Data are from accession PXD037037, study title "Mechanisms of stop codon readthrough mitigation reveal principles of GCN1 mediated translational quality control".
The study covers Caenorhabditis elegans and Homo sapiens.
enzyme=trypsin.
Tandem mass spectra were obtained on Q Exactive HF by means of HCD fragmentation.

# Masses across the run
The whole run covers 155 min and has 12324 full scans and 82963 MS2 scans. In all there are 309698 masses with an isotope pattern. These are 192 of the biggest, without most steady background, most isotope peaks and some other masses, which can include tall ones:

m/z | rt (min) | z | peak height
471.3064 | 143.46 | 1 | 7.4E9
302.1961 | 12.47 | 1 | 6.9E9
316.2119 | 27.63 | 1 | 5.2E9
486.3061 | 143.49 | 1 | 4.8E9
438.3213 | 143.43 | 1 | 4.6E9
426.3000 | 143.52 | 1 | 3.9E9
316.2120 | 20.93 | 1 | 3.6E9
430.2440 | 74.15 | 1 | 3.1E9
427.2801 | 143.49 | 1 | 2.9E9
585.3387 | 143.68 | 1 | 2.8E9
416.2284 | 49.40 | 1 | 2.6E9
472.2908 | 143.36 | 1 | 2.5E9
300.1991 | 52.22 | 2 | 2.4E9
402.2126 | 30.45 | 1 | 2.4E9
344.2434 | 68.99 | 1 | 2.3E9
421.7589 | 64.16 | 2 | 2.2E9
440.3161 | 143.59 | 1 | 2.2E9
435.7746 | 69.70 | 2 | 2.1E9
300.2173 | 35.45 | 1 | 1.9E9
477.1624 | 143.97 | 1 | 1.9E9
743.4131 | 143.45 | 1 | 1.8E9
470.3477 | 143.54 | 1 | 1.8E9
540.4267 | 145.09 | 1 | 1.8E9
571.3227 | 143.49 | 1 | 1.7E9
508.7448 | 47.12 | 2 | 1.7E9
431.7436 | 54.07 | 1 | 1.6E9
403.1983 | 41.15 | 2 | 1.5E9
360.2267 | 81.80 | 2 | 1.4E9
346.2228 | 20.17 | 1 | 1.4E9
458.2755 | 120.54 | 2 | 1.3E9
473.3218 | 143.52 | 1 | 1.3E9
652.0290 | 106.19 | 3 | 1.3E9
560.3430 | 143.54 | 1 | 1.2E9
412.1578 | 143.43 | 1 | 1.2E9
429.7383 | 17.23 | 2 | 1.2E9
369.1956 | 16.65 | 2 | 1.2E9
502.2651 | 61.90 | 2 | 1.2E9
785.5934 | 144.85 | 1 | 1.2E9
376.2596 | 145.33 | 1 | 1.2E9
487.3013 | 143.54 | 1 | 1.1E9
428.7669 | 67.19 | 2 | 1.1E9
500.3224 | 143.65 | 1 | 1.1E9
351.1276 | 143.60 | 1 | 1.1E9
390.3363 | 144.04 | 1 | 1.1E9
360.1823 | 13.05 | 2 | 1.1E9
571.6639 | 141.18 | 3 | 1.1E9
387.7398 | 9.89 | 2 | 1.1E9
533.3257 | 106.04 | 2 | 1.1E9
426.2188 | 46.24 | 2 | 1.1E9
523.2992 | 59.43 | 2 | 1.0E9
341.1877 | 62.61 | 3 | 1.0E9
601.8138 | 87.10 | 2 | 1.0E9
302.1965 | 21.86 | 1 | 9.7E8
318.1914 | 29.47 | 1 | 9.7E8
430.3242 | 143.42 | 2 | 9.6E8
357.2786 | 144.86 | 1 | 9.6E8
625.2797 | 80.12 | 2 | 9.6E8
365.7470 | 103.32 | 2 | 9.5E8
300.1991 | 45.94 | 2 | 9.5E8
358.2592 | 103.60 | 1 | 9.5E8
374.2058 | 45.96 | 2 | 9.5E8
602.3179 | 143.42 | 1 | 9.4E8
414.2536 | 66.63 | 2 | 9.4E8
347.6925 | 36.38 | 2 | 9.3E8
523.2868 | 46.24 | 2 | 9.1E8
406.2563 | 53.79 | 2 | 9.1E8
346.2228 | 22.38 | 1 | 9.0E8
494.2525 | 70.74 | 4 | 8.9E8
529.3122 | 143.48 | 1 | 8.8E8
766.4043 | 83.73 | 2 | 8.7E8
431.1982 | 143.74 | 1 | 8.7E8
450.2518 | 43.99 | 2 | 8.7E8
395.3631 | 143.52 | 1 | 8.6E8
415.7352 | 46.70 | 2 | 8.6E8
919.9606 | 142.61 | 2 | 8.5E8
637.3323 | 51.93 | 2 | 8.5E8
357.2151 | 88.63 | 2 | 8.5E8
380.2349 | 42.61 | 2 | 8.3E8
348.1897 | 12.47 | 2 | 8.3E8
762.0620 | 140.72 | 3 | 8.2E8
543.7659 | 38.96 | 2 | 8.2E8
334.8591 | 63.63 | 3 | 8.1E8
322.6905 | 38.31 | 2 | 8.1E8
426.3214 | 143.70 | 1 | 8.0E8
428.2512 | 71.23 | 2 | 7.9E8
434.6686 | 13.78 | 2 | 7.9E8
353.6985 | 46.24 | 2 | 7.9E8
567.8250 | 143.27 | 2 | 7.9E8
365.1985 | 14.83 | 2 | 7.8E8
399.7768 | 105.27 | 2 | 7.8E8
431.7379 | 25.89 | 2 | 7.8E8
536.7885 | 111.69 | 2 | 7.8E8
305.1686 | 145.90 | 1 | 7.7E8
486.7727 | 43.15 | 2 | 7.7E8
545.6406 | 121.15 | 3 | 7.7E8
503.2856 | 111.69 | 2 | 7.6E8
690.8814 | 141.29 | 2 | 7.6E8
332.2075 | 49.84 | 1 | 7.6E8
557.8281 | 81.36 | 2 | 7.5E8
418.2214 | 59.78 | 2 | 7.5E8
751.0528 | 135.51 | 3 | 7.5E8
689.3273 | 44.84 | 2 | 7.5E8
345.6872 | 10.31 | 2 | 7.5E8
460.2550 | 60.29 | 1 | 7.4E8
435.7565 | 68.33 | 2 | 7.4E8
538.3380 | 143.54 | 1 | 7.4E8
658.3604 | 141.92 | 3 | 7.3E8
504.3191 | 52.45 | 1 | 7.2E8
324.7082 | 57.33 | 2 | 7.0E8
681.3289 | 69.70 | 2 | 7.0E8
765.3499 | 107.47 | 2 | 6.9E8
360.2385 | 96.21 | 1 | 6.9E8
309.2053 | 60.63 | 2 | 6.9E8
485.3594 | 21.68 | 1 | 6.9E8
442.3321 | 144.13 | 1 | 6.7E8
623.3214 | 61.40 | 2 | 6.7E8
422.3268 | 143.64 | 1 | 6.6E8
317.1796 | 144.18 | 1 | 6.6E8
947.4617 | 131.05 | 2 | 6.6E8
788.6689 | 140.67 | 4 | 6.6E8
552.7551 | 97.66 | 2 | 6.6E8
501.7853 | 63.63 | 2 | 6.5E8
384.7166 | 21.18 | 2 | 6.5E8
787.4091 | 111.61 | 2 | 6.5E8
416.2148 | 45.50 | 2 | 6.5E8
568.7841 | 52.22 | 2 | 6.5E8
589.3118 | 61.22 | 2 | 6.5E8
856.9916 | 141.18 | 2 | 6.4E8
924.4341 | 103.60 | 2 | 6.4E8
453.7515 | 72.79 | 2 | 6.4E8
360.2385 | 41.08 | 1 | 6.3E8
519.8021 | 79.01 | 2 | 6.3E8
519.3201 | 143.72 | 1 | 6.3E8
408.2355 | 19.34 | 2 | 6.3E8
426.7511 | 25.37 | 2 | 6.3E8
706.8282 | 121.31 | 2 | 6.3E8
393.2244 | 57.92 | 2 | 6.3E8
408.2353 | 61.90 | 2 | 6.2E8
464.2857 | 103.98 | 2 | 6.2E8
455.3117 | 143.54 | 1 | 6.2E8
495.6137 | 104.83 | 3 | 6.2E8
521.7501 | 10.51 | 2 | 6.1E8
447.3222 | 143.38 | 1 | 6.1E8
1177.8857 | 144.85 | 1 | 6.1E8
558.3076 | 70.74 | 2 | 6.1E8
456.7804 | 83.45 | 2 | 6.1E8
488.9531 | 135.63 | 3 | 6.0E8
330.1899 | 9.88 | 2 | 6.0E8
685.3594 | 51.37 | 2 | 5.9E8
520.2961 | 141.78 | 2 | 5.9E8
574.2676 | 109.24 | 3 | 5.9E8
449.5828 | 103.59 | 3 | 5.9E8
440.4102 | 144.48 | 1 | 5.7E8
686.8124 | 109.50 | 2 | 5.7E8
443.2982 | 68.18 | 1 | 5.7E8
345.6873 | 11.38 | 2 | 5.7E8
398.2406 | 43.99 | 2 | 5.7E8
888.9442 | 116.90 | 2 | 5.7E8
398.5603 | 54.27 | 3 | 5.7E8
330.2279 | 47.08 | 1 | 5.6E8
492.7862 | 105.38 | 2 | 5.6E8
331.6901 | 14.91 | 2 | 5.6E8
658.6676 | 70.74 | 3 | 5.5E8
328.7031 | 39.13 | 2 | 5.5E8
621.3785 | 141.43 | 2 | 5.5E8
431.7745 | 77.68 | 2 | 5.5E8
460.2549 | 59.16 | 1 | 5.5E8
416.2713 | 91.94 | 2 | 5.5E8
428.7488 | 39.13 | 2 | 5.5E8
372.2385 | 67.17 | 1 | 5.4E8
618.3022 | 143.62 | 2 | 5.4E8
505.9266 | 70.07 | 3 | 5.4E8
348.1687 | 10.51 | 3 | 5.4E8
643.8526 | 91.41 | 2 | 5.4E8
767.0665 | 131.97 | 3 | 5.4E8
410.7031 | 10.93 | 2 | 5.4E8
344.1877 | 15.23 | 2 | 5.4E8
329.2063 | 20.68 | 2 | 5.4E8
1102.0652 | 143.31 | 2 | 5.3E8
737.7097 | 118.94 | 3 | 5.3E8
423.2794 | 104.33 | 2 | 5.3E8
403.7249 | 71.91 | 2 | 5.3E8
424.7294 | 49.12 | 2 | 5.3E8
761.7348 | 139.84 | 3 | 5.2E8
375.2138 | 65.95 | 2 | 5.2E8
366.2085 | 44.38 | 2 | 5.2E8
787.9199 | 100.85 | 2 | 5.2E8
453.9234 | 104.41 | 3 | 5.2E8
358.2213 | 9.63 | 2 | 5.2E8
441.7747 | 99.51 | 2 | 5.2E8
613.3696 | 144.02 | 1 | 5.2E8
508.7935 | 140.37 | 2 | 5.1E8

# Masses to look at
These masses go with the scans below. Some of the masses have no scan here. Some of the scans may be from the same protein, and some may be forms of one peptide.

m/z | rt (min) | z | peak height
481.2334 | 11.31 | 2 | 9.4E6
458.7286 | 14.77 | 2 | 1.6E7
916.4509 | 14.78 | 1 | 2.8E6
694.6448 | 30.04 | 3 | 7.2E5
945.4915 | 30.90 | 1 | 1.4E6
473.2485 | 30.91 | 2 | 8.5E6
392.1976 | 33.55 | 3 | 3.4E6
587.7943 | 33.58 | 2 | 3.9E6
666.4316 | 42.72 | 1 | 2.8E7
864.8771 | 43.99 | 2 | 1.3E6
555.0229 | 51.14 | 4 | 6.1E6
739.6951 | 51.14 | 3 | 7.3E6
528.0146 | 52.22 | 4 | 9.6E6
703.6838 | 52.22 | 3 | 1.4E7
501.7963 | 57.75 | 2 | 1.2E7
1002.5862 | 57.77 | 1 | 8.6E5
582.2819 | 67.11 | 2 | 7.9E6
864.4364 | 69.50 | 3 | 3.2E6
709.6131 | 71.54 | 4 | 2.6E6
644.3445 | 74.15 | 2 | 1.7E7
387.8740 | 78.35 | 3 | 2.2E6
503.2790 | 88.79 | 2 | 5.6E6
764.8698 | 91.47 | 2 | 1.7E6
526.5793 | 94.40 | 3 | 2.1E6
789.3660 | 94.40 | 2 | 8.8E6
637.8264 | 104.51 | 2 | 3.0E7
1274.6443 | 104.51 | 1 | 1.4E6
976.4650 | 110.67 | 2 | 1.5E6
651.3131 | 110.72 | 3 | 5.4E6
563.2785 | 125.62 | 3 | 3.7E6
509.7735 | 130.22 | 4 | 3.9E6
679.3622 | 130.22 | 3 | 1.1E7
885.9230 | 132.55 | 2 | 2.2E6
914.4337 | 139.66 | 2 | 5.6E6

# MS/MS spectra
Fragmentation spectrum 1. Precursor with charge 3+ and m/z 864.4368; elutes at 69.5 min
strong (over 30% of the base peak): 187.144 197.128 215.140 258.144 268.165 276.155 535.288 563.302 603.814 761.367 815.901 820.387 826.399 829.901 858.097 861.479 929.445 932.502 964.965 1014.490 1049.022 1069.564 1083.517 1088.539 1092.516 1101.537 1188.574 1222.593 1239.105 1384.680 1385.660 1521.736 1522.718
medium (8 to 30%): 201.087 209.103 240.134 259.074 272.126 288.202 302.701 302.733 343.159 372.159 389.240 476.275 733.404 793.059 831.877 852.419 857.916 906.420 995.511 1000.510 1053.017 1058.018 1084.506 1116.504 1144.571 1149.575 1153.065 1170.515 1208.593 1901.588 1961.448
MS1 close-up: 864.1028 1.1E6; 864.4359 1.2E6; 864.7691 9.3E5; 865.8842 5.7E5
Explained peaks:
276.155: y2 +EK
389.240: y3 +L
476.275: y4 +S
563.302: y5 +S
733.404: y7 +AV
861.479: y8 +Q
932.502: y9 +A
1069.564: y10 +H
535.288: y10 2+
603.814: y11 2+ +H
995.511: y18 2+
1053.017: y19 2+ +D
1088.539: y20 2+ +A
1153.065: y21 2+ +E
1188.574: y22 2+ +A
1239.105: y23 2+ +T
215.140: b2 +LT
1384.680: b13
1521.736: b14 +H
761.367: b14 2+
829.901: b15 2+ +H
929.445: b17 2+ +AQ
964.965: b18 2+ +A
1014.490: b19 2+ +V
1058.018: b20 2+ +S
1101.537: b21 2+ +S
1222.593: b23 2+ +LE
258.144: y2-H2O
815.901: y15-H2O 2+
197.128: b2-H2O
268.165: b3-H2O
1049.022: b20-H2O 2+
1092.516: b21-H2O 2+
1149.575: b22-NH3 2+
187.144: a2
858.097: parent-H2O 3+
201.087: int. AE
209.103: int. HA
272.126: int. AEA
Interpretation: LTAEADANRLEAEHHAQAVSSLEK with an M+1 precursor [high]
From: Myosin-2 (myo-2, P12845)

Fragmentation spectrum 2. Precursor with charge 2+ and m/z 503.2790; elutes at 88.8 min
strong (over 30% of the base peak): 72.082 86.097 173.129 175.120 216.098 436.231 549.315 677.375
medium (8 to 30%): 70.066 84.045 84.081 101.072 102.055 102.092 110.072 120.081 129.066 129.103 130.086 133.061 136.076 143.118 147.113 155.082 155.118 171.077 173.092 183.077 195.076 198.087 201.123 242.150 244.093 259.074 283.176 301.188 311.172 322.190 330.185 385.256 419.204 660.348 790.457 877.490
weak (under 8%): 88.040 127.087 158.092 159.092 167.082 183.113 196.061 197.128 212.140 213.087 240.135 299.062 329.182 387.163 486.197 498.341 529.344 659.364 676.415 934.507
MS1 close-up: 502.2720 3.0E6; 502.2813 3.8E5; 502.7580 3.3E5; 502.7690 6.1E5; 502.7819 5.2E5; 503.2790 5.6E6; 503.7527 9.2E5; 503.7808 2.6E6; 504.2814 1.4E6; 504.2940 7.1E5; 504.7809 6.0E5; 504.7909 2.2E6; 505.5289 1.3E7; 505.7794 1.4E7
Explained peaks:
175.120: y1 +R
322.190: y2 +F
436.231: y3 +N
549.315: y4 +L
677.375: y5 +Q
790.457: y6 +L
877.490: y7 +S
934.507: y8 +G
129.066: b2 +AG
216.098: b3 +S
329.182: b4 +L
158.092: y1-NH3
419.204: y3-NH3
660.348: y5-NH3
198.087: b3-H2O
311.172: b4-H2O
101.072: a2
301.188: a4
173.129: int. SL-CO
183.113: int. SL-H2O
201.123: int. SL
242.150: int. LQ
84.045: imm Q-NH3
86.097: imm L/I
120.081: imm F
Interpretation: AGSLQLNFR [high]
From: Retinoid-inducible serine carboxypeptidase (CELE_Y32F6A.5, G5EDP0)

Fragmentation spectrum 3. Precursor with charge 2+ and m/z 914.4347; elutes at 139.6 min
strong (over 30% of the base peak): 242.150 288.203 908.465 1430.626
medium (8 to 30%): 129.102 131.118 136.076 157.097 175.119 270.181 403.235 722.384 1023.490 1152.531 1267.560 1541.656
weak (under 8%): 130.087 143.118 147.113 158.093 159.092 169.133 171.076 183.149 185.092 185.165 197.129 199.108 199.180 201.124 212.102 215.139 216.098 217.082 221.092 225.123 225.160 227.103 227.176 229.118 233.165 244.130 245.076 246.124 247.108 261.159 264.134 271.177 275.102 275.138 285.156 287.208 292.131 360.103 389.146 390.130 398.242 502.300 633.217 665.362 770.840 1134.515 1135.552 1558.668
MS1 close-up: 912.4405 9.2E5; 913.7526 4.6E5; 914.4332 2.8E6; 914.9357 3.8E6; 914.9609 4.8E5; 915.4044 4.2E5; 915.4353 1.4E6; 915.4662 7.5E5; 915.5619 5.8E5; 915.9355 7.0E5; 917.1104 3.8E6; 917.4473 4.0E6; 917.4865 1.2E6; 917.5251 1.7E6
Explained peaks:
175.119: y1 +R
288.203: y2 +I
502.300: y4 +VD
665.362: y5 +Y
722.384: y6 +G
908.465: y7 +W
1023.490: y8 +D
1152.531: y9 +E
1267.560: y10 +D
1430.626: y11 +Y
1558.668: y12 +Q
157.097: b2 +GV
270.181: b3 +I
398.242: b4 +Q
158.093: y1-NH3
271.177: y2-NH3
1134.515: y9-H2O
1541.656: y12-NH3
770.840: y12-H2O 2+
129.102: a2
201.124: int. DI-CO
217.082: int. DE-CO
221.092: int. GY
229.118: int. DI
242.150: int. IQ
245.076: int. DE
264.134: int. QY-CO
292.131: int. QY
360.103: int. DED
136.076: imm Y
159.092: imm W
Interpretation: GVIQYDEDWGYVDIR [high]
From: Retinoid-inducible serine carboxypeptidase (CELE_Y32F6A.5, G5EDP0)

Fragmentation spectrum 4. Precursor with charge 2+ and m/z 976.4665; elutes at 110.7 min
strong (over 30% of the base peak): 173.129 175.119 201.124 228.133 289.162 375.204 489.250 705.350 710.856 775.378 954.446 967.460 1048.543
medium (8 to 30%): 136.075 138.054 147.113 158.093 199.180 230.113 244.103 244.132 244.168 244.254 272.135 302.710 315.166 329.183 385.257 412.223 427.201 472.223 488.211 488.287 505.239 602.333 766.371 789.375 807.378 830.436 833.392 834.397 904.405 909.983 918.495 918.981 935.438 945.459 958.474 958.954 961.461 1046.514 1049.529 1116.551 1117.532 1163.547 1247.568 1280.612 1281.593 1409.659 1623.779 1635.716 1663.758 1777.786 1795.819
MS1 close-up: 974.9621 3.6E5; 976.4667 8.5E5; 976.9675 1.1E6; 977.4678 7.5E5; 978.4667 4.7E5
Explained peaks:
175.119: y1 +R
289.162: y3 +GG
505.239: y5 +SE
705.350: y7 +SL
834.397: y8 +E
935.438: y9 +T
1048.543: y10 +L
1163.547: y11 +D
710.856: y13 2+ +TR
775.378: y14 2+ +E
201.124: b2 +SL
789.375: b7
904.405: b8 +D
1247.568: b11 +LTE
1663.758: b15
1777.786: b17 +GG
158.093: y1-NH3
272.135: y3-NH3
488.211: y5-NH3
766.371: y14-H2O 2+
173.129: a2
967.460: parent-H2O 2+
Interpretation: SLSDETRDLTESLSEGGR [high]
From: Myosin-2 (myo-2, P12845)

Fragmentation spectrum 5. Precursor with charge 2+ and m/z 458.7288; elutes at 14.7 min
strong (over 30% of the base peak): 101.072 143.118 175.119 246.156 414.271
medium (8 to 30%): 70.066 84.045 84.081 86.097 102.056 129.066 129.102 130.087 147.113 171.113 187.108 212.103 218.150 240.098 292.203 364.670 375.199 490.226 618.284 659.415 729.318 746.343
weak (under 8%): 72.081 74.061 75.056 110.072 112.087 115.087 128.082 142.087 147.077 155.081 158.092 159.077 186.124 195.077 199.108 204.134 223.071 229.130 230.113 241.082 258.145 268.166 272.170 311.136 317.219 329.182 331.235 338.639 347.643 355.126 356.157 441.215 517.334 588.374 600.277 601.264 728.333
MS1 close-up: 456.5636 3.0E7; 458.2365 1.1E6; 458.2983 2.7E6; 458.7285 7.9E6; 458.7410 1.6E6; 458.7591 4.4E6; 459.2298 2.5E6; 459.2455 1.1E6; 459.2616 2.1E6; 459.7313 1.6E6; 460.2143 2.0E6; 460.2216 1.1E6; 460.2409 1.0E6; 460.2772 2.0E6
Explained peaks:
175.119: y1 +R
246.156: y2 +A
375.199: y3 +E
490.226: y4 +D
618.284: y5 +Q
746.343: y6 +Q
171.113: b2 +GI
158.092: y1-NH3
229.130: y2-NH3
600.277: y5-H2O
601.264: y5-NH3
728.333: y6-H2O
729.318: y6-NH3
364.670: y6-H2O 2+
143.118: a2
84.045: imm E-H2O
86.097: imm L/I
101.072: imm Q
102.056: imm E
112.087: imm R-NH3
Interpretation: GIQQDEAR [high]
From: Myosin-2 (myo-2, P12845)

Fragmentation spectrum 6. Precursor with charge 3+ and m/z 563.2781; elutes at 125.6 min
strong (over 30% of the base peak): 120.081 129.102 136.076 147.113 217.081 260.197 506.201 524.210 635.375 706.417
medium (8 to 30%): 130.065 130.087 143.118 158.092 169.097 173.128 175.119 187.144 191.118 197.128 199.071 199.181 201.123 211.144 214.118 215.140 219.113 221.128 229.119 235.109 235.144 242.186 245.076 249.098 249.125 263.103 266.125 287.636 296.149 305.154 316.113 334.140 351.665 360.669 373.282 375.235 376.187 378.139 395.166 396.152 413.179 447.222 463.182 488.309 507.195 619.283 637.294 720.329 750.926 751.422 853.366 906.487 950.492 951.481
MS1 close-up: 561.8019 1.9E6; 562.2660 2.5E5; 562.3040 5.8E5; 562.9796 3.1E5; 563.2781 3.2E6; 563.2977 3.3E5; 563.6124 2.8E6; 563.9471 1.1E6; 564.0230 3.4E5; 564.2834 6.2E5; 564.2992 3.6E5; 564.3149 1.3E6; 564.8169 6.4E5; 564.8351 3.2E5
Explained peaks:
147.113: y1 +K
260.197: y2 +L
373.282: y3 +I
187.144: y3 2+
488.309: y4 +D
635.375: y5 +F
706.417: y6 +A
950.492: y8 +DE
396.152: b3 +EEH
524.210: b4 +Q
637.294: b5 +L
853.366: b7 +TD
129.102: y1-H2O
130.087: y1-NH3
242.186: y2-H2O
378.139: b3-H2O
506.201: b4-H2O
619.283: b5-H2O
720.329: b6-H2O
360.669: b6-H2O 2+
191.118: int. AF-CO
197.128: int. LT-H2O
199.071: int. TD-H2O
201.123: int. DI-CO
215.140: int. LT
217.081: int. TD
219.113: int. AF
229.119: int. DI
235.109: int. FD-CO
245.076: int. DE
263.103: int. FD
266.125: int. HQ
316.113: int. DEA
334.140: int. AFD
376.187: int. FDI
395.166: int. EHQ
447.222: int. AFDI
463.182: int. DEAF
120.081: imm F
Interpretation: EEHQLTDEAFDILK [high]
From: Myosin-2 (myo-2, P12845)

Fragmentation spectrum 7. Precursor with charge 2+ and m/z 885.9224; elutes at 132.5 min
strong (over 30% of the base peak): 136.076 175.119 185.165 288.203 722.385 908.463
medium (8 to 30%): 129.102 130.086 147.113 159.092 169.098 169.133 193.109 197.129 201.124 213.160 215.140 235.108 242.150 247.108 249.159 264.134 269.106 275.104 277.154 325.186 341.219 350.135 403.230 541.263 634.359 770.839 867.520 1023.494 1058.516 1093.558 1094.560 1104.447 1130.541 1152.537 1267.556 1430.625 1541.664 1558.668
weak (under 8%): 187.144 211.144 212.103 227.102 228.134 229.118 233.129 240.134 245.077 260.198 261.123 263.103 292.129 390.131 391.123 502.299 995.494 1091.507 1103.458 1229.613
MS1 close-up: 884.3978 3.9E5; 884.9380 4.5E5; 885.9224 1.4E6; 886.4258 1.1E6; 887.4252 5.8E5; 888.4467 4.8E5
Against scan 3, this peptide measures about 57.02 Da lighter. Shared peaks include that scan's y4, y6, y7, y8, y9, y10, y11 and y12. Shifted by that mass: scan 3's b3 to 213.160 (b2 here), b4 to 341.219 (b3 here).
Explained peaks:
175.119: y1 +R
288.203: y2 +I
403.230: y3 +D
502.299: y4 +V
722.385: y6 +GY
908.463: y7 +W
1023.494: y8 +D
1152.537: y9 +E
1267.556: y10 +D
1430.625: y11 +Y
1558.668: y12 +Q
213.160: b2 +VI
341.219: b3 +Q
1541.664: y12-NH3
770.839: y12-H2O 2+
185.165: a2
201.124: int. DI-CO
229.118: int. DI
242.150: int. IQ
245.077: int. DE
264.134: int. QY-CO
292.129: int. QY
136.076: imm Y
159.092: imm W
Interpretation: VIQYDEDWGYVDIR [high]
From: Retinoid-inducible serine carboxypeptidase (CELE_Y32F6A.5, G5EDP0)

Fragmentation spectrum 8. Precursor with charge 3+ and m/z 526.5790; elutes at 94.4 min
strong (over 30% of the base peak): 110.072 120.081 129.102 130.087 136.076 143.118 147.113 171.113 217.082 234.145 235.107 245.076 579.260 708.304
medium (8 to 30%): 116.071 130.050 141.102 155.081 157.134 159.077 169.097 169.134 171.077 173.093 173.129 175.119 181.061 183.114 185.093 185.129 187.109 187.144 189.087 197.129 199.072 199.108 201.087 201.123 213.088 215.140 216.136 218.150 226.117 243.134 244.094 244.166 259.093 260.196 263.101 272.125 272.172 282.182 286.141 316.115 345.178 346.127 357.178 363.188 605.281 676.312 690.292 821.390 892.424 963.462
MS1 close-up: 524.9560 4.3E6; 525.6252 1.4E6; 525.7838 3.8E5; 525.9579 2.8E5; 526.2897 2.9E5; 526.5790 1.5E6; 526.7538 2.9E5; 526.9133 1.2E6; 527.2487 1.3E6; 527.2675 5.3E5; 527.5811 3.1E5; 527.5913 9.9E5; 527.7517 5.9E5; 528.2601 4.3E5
Explained peaks:
147.113: y1 +K
234.145: y2 +S
363.188: y3 +E
579.260: y5 +SE
708.304: y6 +E
821.390: y7 +L
892.424: y8 +A
963.462: y9 +A
171.113: b2 +GL
286.141: b3 +D
129.102: y1-H2O
130.087: y1-NH3
216.136: y2-H2O
345.178: y3-H2O
173.093: y3-H2O 2+
690.292: y6-H2O
143.118: a2
272.125: int. AEA
316.115: int. DEA
346.127: int. ESE
Interpretation: GLDEAEAALESEESK [high]
From: Myosin-2 (myo-2, P12845)

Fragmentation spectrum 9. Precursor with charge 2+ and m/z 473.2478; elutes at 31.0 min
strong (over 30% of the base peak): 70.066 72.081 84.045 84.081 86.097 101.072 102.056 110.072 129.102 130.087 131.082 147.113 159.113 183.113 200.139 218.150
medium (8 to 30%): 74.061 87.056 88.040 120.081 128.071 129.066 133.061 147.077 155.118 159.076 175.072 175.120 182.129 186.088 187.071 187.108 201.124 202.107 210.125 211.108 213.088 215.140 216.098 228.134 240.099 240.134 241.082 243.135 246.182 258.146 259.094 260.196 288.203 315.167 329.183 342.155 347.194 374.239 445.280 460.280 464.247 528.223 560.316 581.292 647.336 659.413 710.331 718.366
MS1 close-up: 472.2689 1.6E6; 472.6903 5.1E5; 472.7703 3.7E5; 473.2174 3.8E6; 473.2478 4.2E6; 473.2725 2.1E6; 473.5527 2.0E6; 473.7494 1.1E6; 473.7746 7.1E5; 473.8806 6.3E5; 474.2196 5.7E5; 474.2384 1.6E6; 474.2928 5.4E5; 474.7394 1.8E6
Explained peaks:
147.113: y1 +K
218.150: y2 +A
347.194: y3 +E
460.280: y4 +L
718.366: y6 +EE
228.134: b2 +QV
129.102: y1-H2O
130.087: y1-NH3
201.124: y2-NH3
210.125: b2-H2O
211.108: b2-NH3
581.292: b5-H2O
710.331: b6-H2O
101.072: a1
200.139: a2
329.183: a3
464.247: parent-H2O 2+
72.081: imm V
84.045: imm E-H2O
84.081: imm K-NH3
86.097: imm L/I
102.056: imm E
Interpretation: QVEELEAK [fairly high]
From: Myosin-2 (myo-2, P12845)

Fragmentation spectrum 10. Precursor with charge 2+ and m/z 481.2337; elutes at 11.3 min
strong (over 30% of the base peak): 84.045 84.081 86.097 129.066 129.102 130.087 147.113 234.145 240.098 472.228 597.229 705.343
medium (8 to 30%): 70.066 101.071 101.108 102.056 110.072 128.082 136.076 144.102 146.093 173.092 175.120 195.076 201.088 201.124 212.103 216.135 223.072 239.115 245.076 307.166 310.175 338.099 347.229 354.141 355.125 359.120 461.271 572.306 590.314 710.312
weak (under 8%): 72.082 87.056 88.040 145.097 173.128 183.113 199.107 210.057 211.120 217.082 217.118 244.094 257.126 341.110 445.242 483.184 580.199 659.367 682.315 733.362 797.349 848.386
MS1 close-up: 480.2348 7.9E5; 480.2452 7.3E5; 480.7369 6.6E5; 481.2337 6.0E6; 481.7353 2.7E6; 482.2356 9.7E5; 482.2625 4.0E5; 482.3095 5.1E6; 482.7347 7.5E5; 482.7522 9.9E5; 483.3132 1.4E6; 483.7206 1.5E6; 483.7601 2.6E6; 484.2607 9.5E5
Explained peaks:
147.113: y1 +K
234.145: y2 +S
347.229: y3 +I
461.271: y4 +N
590.314: y5 +E
705.343: y6 +D
257.126: b2 +QQ
129.102: y1-H2O
130.087: y1-NH3
216.135: y2-H2O
217.118: y2-NH3
572.306: y5-H2O
239.115: b2-H2O
240.098: b2-NH3
354.141: b3-H2O
355.125: b3-NH3
483.184: b4-H2O
597.229: b5-H2O
710.312: b6-H2O
797.349: b7-H2O
101.071: a1
472.228: parent-H2O 2+
173.128: int. IS-CO
183.113: int. IS-H2O
201.124: int. IS
217.082: int. DE-CO
244.094: int. QD
245.076: int. DE
341.110: int. DEN-H2O
359.120: int. DEN
84.045: imm E-H2O
84.081: imm K-NH3
86.097: imm L/I
87.056: imm N
88.040: imm D
101.108: imm K
102.056: imm E
Interpretation: QQDENISK [high]
From: Myosin-2 (myo-2, P12845)

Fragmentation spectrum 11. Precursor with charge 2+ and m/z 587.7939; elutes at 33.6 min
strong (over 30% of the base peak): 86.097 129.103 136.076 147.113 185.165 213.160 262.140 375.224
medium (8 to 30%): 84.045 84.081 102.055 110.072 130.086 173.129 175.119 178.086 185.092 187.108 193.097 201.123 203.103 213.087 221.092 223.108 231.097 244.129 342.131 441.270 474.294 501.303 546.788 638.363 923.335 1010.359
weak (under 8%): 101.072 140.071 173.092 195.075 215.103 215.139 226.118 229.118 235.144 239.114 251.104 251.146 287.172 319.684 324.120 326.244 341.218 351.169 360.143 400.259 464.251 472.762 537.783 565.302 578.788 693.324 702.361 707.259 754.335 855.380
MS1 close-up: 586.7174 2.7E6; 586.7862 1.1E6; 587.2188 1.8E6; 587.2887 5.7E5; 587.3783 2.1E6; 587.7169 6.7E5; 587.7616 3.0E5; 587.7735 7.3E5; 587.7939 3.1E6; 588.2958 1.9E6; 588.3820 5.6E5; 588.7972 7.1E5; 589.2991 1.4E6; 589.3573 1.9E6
Explained peaks:
147.113: y1 +K
351.169: y3 +GM[Oxidation]
464.251: y4 +L
565.302: y5 +T
702.361: y6 +H
231.097: b2 +ET
360.143: b3 +E
129.103: y1-H2O
130.086: y1-NH3
287.172: y3-CH4SO
400.259: y4-CH4SO
501.303: y5-CH4SO
638.363: y6-CH4SO
213.087: b2-H2O
342.131: b3-H2O
693.324: b6-H2O
102.055: a1
203.103: a2
578.788: parent-H2O 2+
84.045: imm E-H2O
84.081: imm K-NH3
86.097: imm L/I
110.072: imm H
Interpretation: ETELHTLGM[Oxidation]K [high]
From: Myosin-2 (myo-2, P12845)

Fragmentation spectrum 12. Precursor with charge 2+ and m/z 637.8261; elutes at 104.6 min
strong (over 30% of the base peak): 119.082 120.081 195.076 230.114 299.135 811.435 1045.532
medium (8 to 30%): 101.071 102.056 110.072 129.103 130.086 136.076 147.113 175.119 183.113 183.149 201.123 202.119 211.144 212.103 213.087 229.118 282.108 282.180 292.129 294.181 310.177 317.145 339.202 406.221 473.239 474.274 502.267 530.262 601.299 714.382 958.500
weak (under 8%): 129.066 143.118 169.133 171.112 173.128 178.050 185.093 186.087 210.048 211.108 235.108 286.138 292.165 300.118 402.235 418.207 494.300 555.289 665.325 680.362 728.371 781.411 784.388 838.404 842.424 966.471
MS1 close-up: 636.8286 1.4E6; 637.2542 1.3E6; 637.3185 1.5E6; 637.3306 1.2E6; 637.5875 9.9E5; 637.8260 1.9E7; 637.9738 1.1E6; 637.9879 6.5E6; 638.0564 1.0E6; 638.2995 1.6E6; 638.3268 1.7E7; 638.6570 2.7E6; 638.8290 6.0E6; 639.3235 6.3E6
Explained peaks:
147.113: y1 +K
310.177: y2 +Y
473.239: y3 +Y
530.262: y4 +G
601.299: y5 +A
714.382: y6 +L
811.435: y7 +P
406.221: y7 2+
958.500: y8 +F
1045.532: y9 +S
230.114: b2 +TQ
317.145: b3 +S
129.103: y1-H2O
130.086: y1-NH3
292.165: y2-H2O
212.103: b2-H2O
213.087: b2-NH3
299.135: b3-H2O
300.118: b3-NH3
202.119: a2
129.066: int. AG
183.149: int. PL-CO
211.144: int. PL
235.108: int. SF
282.180: int. PLA
292.129: int. AGY
339.202: int. PLAG
502.267: int. PLAGY
665.325: int. PLAGYY
101.071: imm Q
120.081: imm F
136.076: imm Y
Interpretation: TQSFPLAGYYK [high]
From: Retinoid-inducible serine carboxypeptidase (CELE_Y32F6A.5, G5EDP0)

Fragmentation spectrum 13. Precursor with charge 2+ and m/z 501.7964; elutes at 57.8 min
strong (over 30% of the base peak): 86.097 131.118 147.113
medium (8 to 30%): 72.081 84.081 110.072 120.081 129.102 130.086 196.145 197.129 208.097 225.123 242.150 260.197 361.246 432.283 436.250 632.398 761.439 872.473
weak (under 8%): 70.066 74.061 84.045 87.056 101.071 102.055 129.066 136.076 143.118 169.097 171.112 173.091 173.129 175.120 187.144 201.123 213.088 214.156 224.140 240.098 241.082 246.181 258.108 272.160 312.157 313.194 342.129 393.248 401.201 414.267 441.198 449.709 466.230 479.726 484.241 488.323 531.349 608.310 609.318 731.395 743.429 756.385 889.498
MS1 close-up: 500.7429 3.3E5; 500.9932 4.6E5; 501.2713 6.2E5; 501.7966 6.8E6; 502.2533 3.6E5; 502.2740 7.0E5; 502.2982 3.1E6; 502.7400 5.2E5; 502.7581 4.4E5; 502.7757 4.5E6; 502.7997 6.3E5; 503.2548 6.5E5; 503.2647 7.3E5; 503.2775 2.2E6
Explained peaks:
147.113: y1 +K
260.197: y2 +L
361.246: y3 +T
432.283: y4 +A
531.349: y5 +V
632.398: y6 +T
761.439: y7 +E
889.498: y8 +Q
242.150: b2 +LQ
129.102: y1-H2O
130.086: y1-NH3
414.267: y4-H2O
743.429: y7-H2O
872.473: y8-NH3
436.250: y8-H2O 2+
224.140: b2-H2O
225.123: b2-NH3
214.156: a2
143.118: int. VA-CO
171.112: int. VA
173.091: int. AT
173.129: int. TV-CO
201.123: int. TV
240.098: int. QE-H2O
258.108: int. QE
272.160: int. TVA
401.201: int. ETVA
72.081: imm V
74.061: imm T
84.045: imm E-H2O
84.081: imm K-NH3
86.097: imm L/I
101.071: imm Q
102.055: imm E
Interpretation: LQETVATLK [high]
From: Myosin-2 (myo-2, P12845)

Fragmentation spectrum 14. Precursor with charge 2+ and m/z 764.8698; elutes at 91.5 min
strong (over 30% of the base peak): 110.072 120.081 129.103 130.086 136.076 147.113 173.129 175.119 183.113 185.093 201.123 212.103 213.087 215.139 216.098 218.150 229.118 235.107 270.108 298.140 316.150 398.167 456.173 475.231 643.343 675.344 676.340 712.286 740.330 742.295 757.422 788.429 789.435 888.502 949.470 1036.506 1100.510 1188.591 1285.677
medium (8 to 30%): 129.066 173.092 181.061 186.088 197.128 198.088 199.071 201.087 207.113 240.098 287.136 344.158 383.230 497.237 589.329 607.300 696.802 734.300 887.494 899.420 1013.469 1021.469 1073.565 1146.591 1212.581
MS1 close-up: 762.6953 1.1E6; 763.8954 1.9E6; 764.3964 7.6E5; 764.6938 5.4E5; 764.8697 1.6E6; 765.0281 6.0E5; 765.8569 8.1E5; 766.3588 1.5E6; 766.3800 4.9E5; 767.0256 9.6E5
Explained peaks:
175.119: y1 +R
589.329: y5
899.420: y7 +YM[Oxidation]
1013.469: y8 +N
1100.510: y9 +S
607.300: y10 2+ +L
229.118: b2 +LD
316.150: b3 +S
949.470: y8-CH4SO
1036.506: y9-CH4SO
298.140: b3-H2O
201.123: a2
136.076: imm Y
Interpretation: LDSLSNYM[Oxidation]DTVVR [high]
From: Retinoid-inducible serine carboxypeptidase (CELE_Y32F6A.5, G5EDP0)

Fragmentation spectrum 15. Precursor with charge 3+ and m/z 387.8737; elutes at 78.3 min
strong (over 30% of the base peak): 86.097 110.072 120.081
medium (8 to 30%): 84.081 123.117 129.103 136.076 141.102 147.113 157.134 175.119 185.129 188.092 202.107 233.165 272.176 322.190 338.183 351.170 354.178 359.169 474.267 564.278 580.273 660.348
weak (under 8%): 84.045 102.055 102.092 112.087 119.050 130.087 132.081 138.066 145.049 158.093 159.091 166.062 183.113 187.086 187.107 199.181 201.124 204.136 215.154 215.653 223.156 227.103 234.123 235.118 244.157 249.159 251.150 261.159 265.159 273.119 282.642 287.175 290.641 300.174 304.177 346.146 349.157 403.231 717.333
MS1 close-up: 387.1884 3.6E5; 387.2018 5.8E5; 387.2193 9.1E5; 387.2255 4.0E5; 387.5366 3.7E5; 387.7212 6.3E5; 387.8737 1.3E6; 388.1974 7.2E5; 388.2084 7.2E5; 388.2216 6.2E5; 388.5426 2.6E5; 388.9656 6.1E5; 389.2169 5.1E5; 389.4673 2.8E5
Explained peaks:
175.119: y1 +R
338.183: y2 +Y
580.273: y4 +P[Oxidation]E
290.641: y4 2+
717.333: y5 +H
359.169: y5 2+
261.159: b2 +FL
158.093: y1-NH3
233.165: a2
157.134: int. LA-CO
185.129: int. LA
223.156: int. LH-CO
251.150: int. LH
322.190: int. ALH
84.045: imm E-H2O
86.097: imm L/I
102.055: imm E
110.072: imm H
112.087: imm R-NH3
120.081: imm F
136.076: imm Y
Interpretation: FLALHP[Oxidation]EYR [very low] / FLALH[Oxidation]PEYR [very low]
From: Retinoid-inducible serine carboxypeptidase (CELE_Y32F6A.5, G5EDP0), if the peptide is right

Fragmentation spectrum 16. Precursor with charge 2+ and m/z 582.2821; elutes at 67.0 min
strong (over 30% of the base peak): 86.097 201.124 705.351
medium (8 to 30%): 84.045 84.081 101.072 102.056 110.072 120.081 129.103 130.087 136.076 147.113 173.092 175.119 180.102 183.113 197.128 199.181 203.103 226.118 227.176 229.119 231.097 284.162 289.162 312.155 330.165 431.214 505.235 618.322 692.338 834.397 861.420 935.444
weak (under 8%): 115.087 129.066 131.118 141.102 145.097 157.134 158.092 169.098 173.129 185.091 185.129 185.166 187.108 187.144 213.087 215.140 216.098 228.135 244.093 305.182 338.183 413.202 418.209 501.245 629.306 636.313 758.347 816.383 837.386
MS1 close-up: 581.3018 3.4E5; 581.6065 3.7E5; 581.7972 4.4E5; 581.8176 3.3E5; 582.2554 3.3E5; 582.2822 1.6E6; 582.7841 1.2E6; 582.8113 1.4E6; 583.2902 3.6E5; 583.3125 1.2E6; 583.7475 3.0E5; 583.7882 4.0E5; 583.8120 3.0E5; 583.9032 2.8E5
Compared with scan 4, the neutral mass is about 788.37 Da lighter. Shared peaks include scan 4's y1, y3, y5, y7, y8 and y9.
Explained peaks:
175.119: y1 +R
289.162: y3 +GG
418.209: y4 +E
505.235: y5 +S
618.322: y6 +L
705.351: y7 +S
834.397: y8 +E
935.444: y9 +T
229.119: b2 +DL
330.165: b3 +T
158.092: y1-NH3
816.383: y8-H2O
312.155: b3-H2O
201.124: a2
187.144: int. LT-CO
197.128: int. LT-H2O
203.103: int. TE-CO
213.087: int. TE-H2O
215.140: int. LT
231.097: int. TE
244.093: int. EGG
431.214: int. LTES
84.045: imm E-H2O
86.097: imm L/I
102.056: imm E
Interpretation: DLTESLSEGGR [high]
From: Myosin-2 (myo-2, P12845)

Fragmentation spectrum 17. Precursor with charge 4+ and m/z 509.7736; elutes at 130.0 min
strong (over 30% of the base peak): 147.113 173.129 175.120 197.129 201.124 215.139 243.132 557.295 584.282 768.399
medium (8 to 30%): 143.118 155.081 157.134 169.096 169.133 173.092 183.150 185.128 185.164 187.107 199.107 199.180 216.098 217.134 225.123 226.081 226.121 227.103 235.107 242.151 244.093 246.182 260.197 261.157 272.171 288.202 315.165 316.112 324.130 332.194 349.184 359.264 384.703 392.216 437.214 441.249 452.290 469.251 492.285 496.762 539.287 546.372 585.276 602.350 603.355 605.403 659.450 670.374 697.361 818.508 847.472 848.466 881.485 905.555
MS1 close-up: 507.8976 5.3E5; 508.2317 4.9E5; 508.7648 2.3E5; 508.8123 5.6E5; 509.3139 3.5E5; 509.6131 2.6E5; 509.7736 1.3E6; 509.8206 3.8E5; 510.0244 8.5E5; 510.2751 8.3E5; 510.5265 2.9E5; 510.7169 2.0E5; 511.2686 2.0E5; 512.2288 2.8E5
Explained peaks:
147.113: y1 +K
261.157: y2 +N
332.194: y3 +A
469.251: y4 +H
584.282: y5 +D
697.361: y6 +L
349.184: y6 2+
768.399: y7 +A
384.703: y7 2+
881.485: y8 +I
441.249: y8 2+
557.295: b5
670.374: b6 +I
315.165: y3-NH3
496.762: y9-H2O 2+
539.287: b5-H2O
316.112: int. EAD
324.130: int. DHA
437.214: int. ALDH
Interpretation: KLEADINELEIALDHANK [high]
From: Myosin-2 (myo-2, P12845)

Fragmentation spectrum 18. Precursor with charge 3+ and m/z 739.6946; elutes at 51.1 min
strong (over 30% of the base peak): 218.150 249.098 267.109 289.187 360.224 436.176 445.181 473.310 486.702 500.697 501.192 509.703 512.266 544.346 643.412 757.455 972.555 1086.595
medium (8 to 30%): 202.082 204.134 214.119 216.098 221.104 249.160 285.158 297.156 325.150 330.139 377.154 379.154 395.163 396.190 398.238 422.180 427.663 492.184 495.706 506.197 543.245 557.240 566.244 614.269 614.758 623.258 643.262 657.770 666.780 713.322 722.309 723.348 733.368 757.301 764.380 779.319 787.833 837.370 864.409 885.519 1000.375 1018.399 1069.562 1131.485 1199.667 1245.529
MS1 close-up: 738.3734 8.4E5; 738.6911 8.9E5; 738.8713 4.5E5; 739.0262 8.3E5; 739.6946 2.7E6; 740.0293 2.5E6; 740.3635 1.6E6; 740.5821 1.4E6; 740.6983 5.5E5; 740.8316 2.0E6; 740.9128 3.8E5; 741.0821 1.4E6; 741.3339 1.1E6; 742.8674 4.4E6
Explained peaks:
218.150: y2 +AK
289.187: y3 +A
360.224: y4 +A
473.310: y5 +L
544.346: y6 +A
643.412: y7 +V
757.455: y8 +N
885.519: y9 +Q
972.555: y10 +S
1086.595: y11 +N
1199.667: y12 +L
267.109: b2 +EH
395.163: b3 +Q
445.181: b7 2+
1018.399: b8 +E
509.703: b8 2+
1131.485: b9 +L
566.244: b9 2+
1245.529: b10 +N
623.258: b10 2+
666.780: b11 2+ +S
787.833: b13 2+ +QN
837.370: b14 2+ +V
1069.562: y11-NH3
249.098: b2-H2O
377.154: b3-H2O
506.197: b4-H2O
643.262: b5-H2O
757.301: b6-H2O
379.154: b6-H2O 2+
436.176: b7-H2O 2+
1000.375: b8-H2O
500.697: b8-H2O 2+
501.192: b8-NH3 2+
557.240: b9-H2O 2+
614.269: b10-H2O 2+
614.758: b10-NH3 2+
657.770: b11-H2O 2+
722.309: b12-NH3 2+
779.319: b13-NH3 2+
202.082: int. NS
214.119: int. NV
216.098: int. SQ
285.158: int. NVA
330.139: int. NSQ
398.238: int. NVAL
Interpretation: EHQEHNNELNSQNVALAAAK [high]
From: Myosin-2 (myo-2, P12845)

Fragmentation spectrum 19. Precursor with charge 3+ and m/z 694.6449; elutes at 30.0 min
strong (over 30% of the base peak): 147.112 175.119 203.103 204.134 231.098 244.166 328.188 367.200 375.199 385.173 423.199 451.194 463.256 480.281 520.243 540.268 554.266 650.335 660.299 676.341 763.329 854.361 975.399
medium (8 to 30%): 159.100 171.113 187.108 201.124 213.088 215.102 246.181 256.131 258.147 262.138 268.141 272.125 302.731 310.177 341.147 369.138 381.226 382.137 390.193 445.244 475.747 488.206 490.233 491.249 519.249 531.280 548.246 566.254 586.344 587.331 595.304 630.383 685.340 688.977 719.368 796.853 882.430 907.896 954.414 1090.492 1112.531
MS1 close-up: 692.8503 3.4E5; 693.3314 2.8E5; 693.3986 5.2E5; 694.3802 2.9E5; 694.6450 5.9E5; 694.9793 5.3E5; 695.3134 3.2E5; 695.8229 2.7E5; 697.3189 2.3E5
Explained peaks:
175.119: y1 +R
375.199: y3 +AE
490.233: y4 +D
763.329: y7 +GTD
975.399: y9 +PD
488.206: y9 2+
907.896: y16 2+
268.141: b2 +[Gln->pyro-Glu]-QR
650.335: b5 +PRE
390.193: b6 2+ +E
554.266: b9 2+ +QAE
660.299: b11 2+ +PD
796.853: b14 2+ +GTD
854.361: b15 2+ +D
954.414: b17 2+ +AE
1090.492: b9-NH3
688.977: parent-NH3 3+
Interpretation: [Gln->pyro-Glu]-QRPREEQAEPDGTDDAER [fairly high]
From: Myosin-2 (myo-2, P12845)

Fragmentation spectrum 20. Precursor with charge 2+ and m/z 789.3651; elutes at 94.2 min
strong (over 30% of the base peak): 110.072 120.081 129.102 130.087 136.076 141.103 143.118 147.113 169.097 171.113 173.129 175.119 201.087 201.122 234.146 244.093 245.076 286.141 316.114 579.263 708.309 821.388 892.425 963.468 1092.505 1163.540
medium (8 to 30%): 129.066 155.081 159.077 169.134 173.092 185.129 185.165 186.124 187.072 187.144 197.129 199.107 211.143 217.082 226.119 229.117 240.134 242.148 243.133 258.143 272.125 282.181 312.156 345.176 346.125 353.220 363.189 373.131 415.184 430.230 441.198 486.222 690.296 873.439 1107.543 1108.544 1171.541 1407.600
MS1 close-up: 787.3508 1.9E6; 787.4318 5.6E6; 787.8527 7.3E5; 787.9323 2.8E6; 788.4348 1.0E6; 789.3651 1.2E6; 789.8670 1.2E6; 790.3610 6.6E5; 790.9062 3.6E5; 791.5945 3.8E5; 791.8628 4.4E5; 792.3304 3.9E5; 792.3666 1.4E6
The same neutral mass as scan 8, at another charge and at about the same time. Shared peaks include scan 8's y1, y2, y3, y5, y6, y7, y8 and y9.
Explained peaks:
147.113: y1 +K
234.146: y2 +S
363.189: y3 +E
579.263: y5 +SE
708.309: y6 +E
821.388: y7 +L
892.425: y8 +A
963.468: y9 +A
1092.505: y10 +E
1163.540: y11 +A
1407.600: y13 +DE
171.113: b2 +GL
286.141: b3 +D
415.184: b4 +E
486.222: b5 +A
129.102: y1-H2O
130.087: y1-NH3
345.176: y3-H2O
690.296: y6-H2O
143.118: a2
258.143: a3
173.092: int. EA-CO
185.129: int. AL
201.087: int. EA
201.122: int. LD-CO
217.082: int. ES
229.117: int. LD
243.133: int. LE
245.076: int. DE
272.125: int. AEA
316.114: int. DEA
346.125: int. ESE
Interpretation: GLDEAEAALESEESK [high]
From: Myosin-2 (myo-2, P12845)

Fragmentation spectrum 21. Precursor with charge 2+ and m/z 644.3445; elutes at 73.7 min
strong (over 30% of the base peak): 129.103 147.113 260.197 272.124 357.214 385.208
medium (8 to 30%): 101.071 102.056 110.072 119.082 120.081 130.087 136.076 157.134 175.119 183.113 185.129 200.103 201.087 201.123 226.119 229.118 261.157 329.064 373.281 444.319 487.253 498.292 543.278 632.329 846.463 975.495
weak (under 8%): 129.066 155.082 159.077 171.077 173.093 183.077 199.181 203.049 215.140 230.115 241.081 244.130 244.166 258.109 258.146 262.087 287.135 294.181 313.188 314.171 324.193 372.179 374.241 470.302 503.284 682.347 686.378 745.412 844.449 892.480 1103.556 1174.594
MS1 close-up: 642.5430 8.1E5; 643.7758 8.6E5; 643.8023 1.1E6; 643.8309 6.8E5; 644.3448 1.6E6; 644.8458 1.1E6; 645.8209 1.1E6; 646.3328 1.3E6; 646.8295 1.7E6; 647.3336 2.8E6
Explained peaks:
147.113: y1 +K
261.157: y2 +N
374.241: y3 +L
503.284: y4 +E
632.329: y5 +E
745.412: y6 +L
846.463: y7 +T
975.495: y8 +E
1103.556: y9 +Q
1174.594: y10 +A
185.129: b2 +IA
313.188: b3 +Q
543.278: b5 +ET
129.103: y1-H2O
130.087: y1-NH3
244.130: y2-NH3
357.214: y3-NH3
157.134: a2
372.179: int. LEE
101.071: imm Q
102.056: imm E
Interpretation: IAQETLEELNK [high]
From: Myosin-2 (myo-2, P12845)

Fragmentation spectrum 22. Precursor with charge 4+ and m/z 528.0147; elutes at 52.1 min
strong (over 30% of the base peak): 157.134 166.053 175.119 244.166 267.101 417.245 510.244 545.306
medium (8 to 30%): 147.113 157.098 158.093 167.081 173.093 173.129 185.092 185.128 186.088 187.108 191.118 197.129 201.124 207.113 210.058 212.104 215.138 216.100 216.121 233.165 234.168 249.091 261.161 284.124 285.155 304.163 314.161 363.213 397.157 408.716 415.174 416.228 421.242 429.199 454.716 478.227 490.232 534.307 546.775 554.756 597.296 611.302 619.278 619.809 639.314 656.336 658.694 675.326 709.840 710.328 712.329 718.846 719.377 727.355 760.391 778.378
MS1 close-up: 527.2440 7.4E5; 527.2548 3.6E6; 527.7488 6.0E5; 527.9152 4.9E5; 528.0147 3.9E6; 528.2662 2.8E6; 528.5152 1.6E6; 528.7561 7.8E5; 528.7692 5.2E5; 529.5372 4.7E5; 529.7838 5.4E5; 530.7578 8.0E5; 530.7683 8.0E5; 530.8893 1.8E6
Explained peaks:
175.119: y1 +R
304.163: y2 +E
417.245: y3 +L
545.306: y4 +Q
760.391: y6 +SQ
185.128: b2 +LA
429.199: b4 +ED
546.775: b9 2+
611.302: b10 2+ +E
675.326: b11 2+ +Q
718.846: b12 2+ +S
158.093: y1-NH3
656.336: y5-NH3
709.840: b12-H2O 2+
710.328: b12-NH3 2+
157.134: a2
Interpretation: LAEDLRHEQEQSQQLER [high]
From: Myosin-2 (myo-2, P12845)

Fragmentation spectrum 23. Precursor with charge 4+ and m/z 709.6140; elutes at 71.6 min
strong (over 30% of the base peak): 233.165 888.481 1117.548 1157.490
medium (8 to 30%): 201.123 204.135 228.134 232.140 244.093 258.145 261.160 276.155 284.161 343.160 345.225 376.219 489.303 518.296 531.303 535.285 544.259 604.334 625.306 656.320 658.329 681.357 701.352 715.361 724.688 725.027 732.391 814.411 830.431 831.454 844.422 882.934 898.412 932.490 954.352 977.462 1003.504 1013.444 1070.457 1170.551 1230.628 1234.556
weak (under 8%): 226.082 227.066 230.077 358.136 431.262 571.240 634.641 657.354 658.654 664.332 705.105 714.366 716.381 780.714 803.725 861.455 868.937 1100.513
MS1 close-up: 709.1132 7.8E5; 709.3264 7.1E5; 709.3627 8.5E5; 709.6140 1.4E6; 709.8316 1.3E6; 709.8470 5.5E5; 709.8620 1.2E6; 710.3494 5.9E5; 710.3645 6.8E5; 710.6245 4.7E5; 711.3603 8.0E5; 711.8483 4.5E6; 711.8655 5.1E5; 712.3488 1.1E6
Explained peaks:
276.155: y2 +EK
861.455: y8
932.490: y9 +A
535.285: y10 2+ +H
844.422: b8
714.366: b13 2+
814.411: b15 2+ +AE
882.934: b16 2+ +H
634.641: b17 3+ +H
658.329: b18 3+ +A
724.688: b20 3+ +QA
258.145: y2-H2O
716.381: y7-NH3
898.412: b9-NH3
725.027: b20 3+ isotope
Interpretation: SRLTAEADANRLEAEHHAQAVSSLEK with an M+2 precursor [fairly high]
From: Myosin-2 (myo-2, P12845)

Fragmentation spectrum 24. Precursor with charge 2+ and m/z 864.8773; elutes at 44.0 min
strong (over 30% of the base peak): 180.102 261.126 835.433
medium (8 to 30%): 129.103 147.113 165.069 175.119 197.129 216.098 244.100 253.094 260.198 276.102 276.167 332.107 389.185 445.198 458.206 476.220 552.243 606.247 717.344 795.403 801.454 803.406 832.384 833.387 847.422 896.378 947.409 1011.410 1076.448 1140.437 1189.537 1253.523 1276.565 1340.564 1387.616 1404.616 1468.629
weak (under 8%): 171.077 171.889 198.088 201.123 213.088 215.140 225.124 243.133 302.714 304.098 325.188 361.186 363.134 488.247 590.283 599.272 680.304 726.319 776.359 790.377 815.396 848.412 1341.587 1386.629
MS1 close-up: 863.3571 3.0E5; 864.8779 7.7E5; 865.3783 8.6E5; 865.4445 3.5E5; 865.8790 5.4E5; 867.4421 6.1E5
Explained peaks:
175.119: y1 +R
552.243: y4 +TM[Oxidation]E
680.304: y5 +Q
896.378: y7 +SE
1011.410: y8 +D
1140.437: y9 +E
1253.523: y10 +L
1340.564: y11 +S
1468.629: y12 +Q
261.126: b2 +LM[Oxidation]
389.185: b3 +Q
476.220: b4 +S
488.247: y4-CH4SO
832.384: y7-CH4SO
947.409: y8-CH4SO
1076.448: y9-CH4SO
1189.537: y10-CH4SO
1276.565: y11-CH4SO
1404.616: y12-CH4SO
197.129: b2-CH4SO
325.188: b3-CH4SO
458.206: b4-H2O
361.186: a3
332.107: int. EDS
363.134: int. M[Oxidation]QS
Interpretation: LM[Oxidation]QSLEDSEQTM[Oxidation]ER [high]
From: Myosin-2 (myo-2, P12845)

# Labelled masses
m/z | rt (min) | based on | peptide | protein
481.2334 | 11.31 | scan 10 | QQDENISK | myo-2
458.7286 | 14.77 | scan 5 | GIQQDEAR | myo-2
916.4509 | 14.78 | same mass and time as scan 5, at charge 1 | GIQQDEAR | myo-2
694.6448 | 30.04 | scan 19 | [Gln->pyro-Glu]-QRPREEQAEPDGTDDAER | myo-2
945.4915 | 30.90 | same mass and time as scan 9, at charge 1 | QVEELEAK | myo-2
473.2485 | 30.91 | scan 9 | QVEELEAK | myo-2
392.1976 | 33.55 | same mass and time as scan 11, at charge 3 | ETELHTLGM[Oxidation]K | myo-2
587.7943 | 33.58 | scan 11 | ETELHTLGM[Oxidation]K | myo-2
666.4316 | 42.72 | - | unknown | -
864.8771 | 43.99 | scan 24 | LM[Oxidation]QSLEDSEQTM[Oxidation]ER | myo-2
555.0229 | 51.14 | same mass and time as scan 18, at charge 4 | EHQEHNNELNSQNVALAAAK | myo-2
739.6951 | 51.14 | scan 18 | EHQEHNNELNSQNVALAAAK | myo-2
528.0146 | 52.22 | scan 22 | LAEDLRHEQEQSQQLER | myo-2
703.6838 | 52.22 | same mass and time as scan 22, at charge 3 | LAEDLRHEQEQSQQLER | myo-2
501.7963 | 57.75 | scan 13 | LQETVATLK | myo-2
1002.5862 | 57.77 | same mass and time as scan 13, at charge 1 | LQETVATLK | myo-2
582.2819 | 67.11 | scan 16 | DLTESLSEGGR | myo-2
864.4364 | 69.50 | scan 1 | LTAEADANRLEAEHHAQAVSSLEK with an M+1 precursor | myo-2
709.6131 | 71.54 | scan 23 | SRLTAEADANRLEAEHHAQAVSSLEK with an M+2 precursor | myo-2
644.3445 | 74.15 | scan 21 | IAQETLEELNK | myo-2
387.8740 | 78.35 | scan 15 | FLALHP[Oxidation]EYR (only a guess) | Retinoid-inducible serine carboxypeptidase (G5EDP0), if the peptide is right
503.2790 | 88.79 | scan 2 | AGSLQLNFR | Retinoid-inducible serine carboxypeptidase (G5EDP0)
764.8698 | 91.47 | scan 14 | LDSLSNYM[Oxidation]DTVVR | Retinoid-inducible serine carboxypeptidase (G5EDP0)
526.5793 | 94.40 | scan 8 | GLDEAEAALESEESK | myo-2
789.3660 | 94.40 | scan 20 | GLDEAEAALESEESK | myo-2
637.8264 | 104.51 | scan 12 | TQSFPLAGYYK | Retinoid-inducible serine carboxypeptidase (G5EDP0)
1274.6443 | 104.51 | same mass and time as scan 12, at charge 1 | TQSFPLAGYYK | Retinoid-inducible serine carboxypeptidase (G5EDP0)
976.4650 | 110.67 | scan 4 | SLSDETRDLTESLSEGGR | myo-2
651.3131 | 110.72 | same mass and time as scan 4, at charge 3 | SLSDETRDLTESLSEGGR | myo-2
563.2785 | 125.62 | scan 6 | EEHQLTDEAFDILK | myo-2
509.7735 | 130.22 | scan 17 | KLEADINELEIALDHANK | myo-2
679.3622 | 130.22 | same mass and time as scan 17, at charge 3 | KLEADINELEIALDHANK | myo-2
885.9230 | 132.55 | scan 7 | VIQYDEDWGYVDIR | Retinoid-inducible serine carboxypeptidase (G5EDP0)
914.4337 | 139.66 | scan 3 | GVIQYDEDWGYVDIR | Retinoid-inducible serine carboxypeptidase (G5EDP0)

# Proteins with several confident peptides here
- Scans 1, 4, 5, 6, 8, 9, 10, 11, 13, 16, 17, 18, 19, 20, 21, 22, 23 and 24: 17 peptides of Myosin-2 (myo-2, P12845). These scans cover residues 331-344, 370-387, 868-876, 1000-1007, 1043-1056, 1077-1087, 1100-1109, 1123-1130, 1306-1313, 1435-1460, 1520-1537, 1559-1573, 1633-1650, 1724-1743 and 1781-1797 of its 1947 residues.
- Scans 2, 3, 7, 12 and 14: 5 peptides of Retinoid-inducible serine carboxypeptidase (CELE_Y32F6A.5, G5EDP0). These scans cover residues 26-40, 177-185, 299-311 and 397-407 of its 445 residues. Scan 15 may belong here too.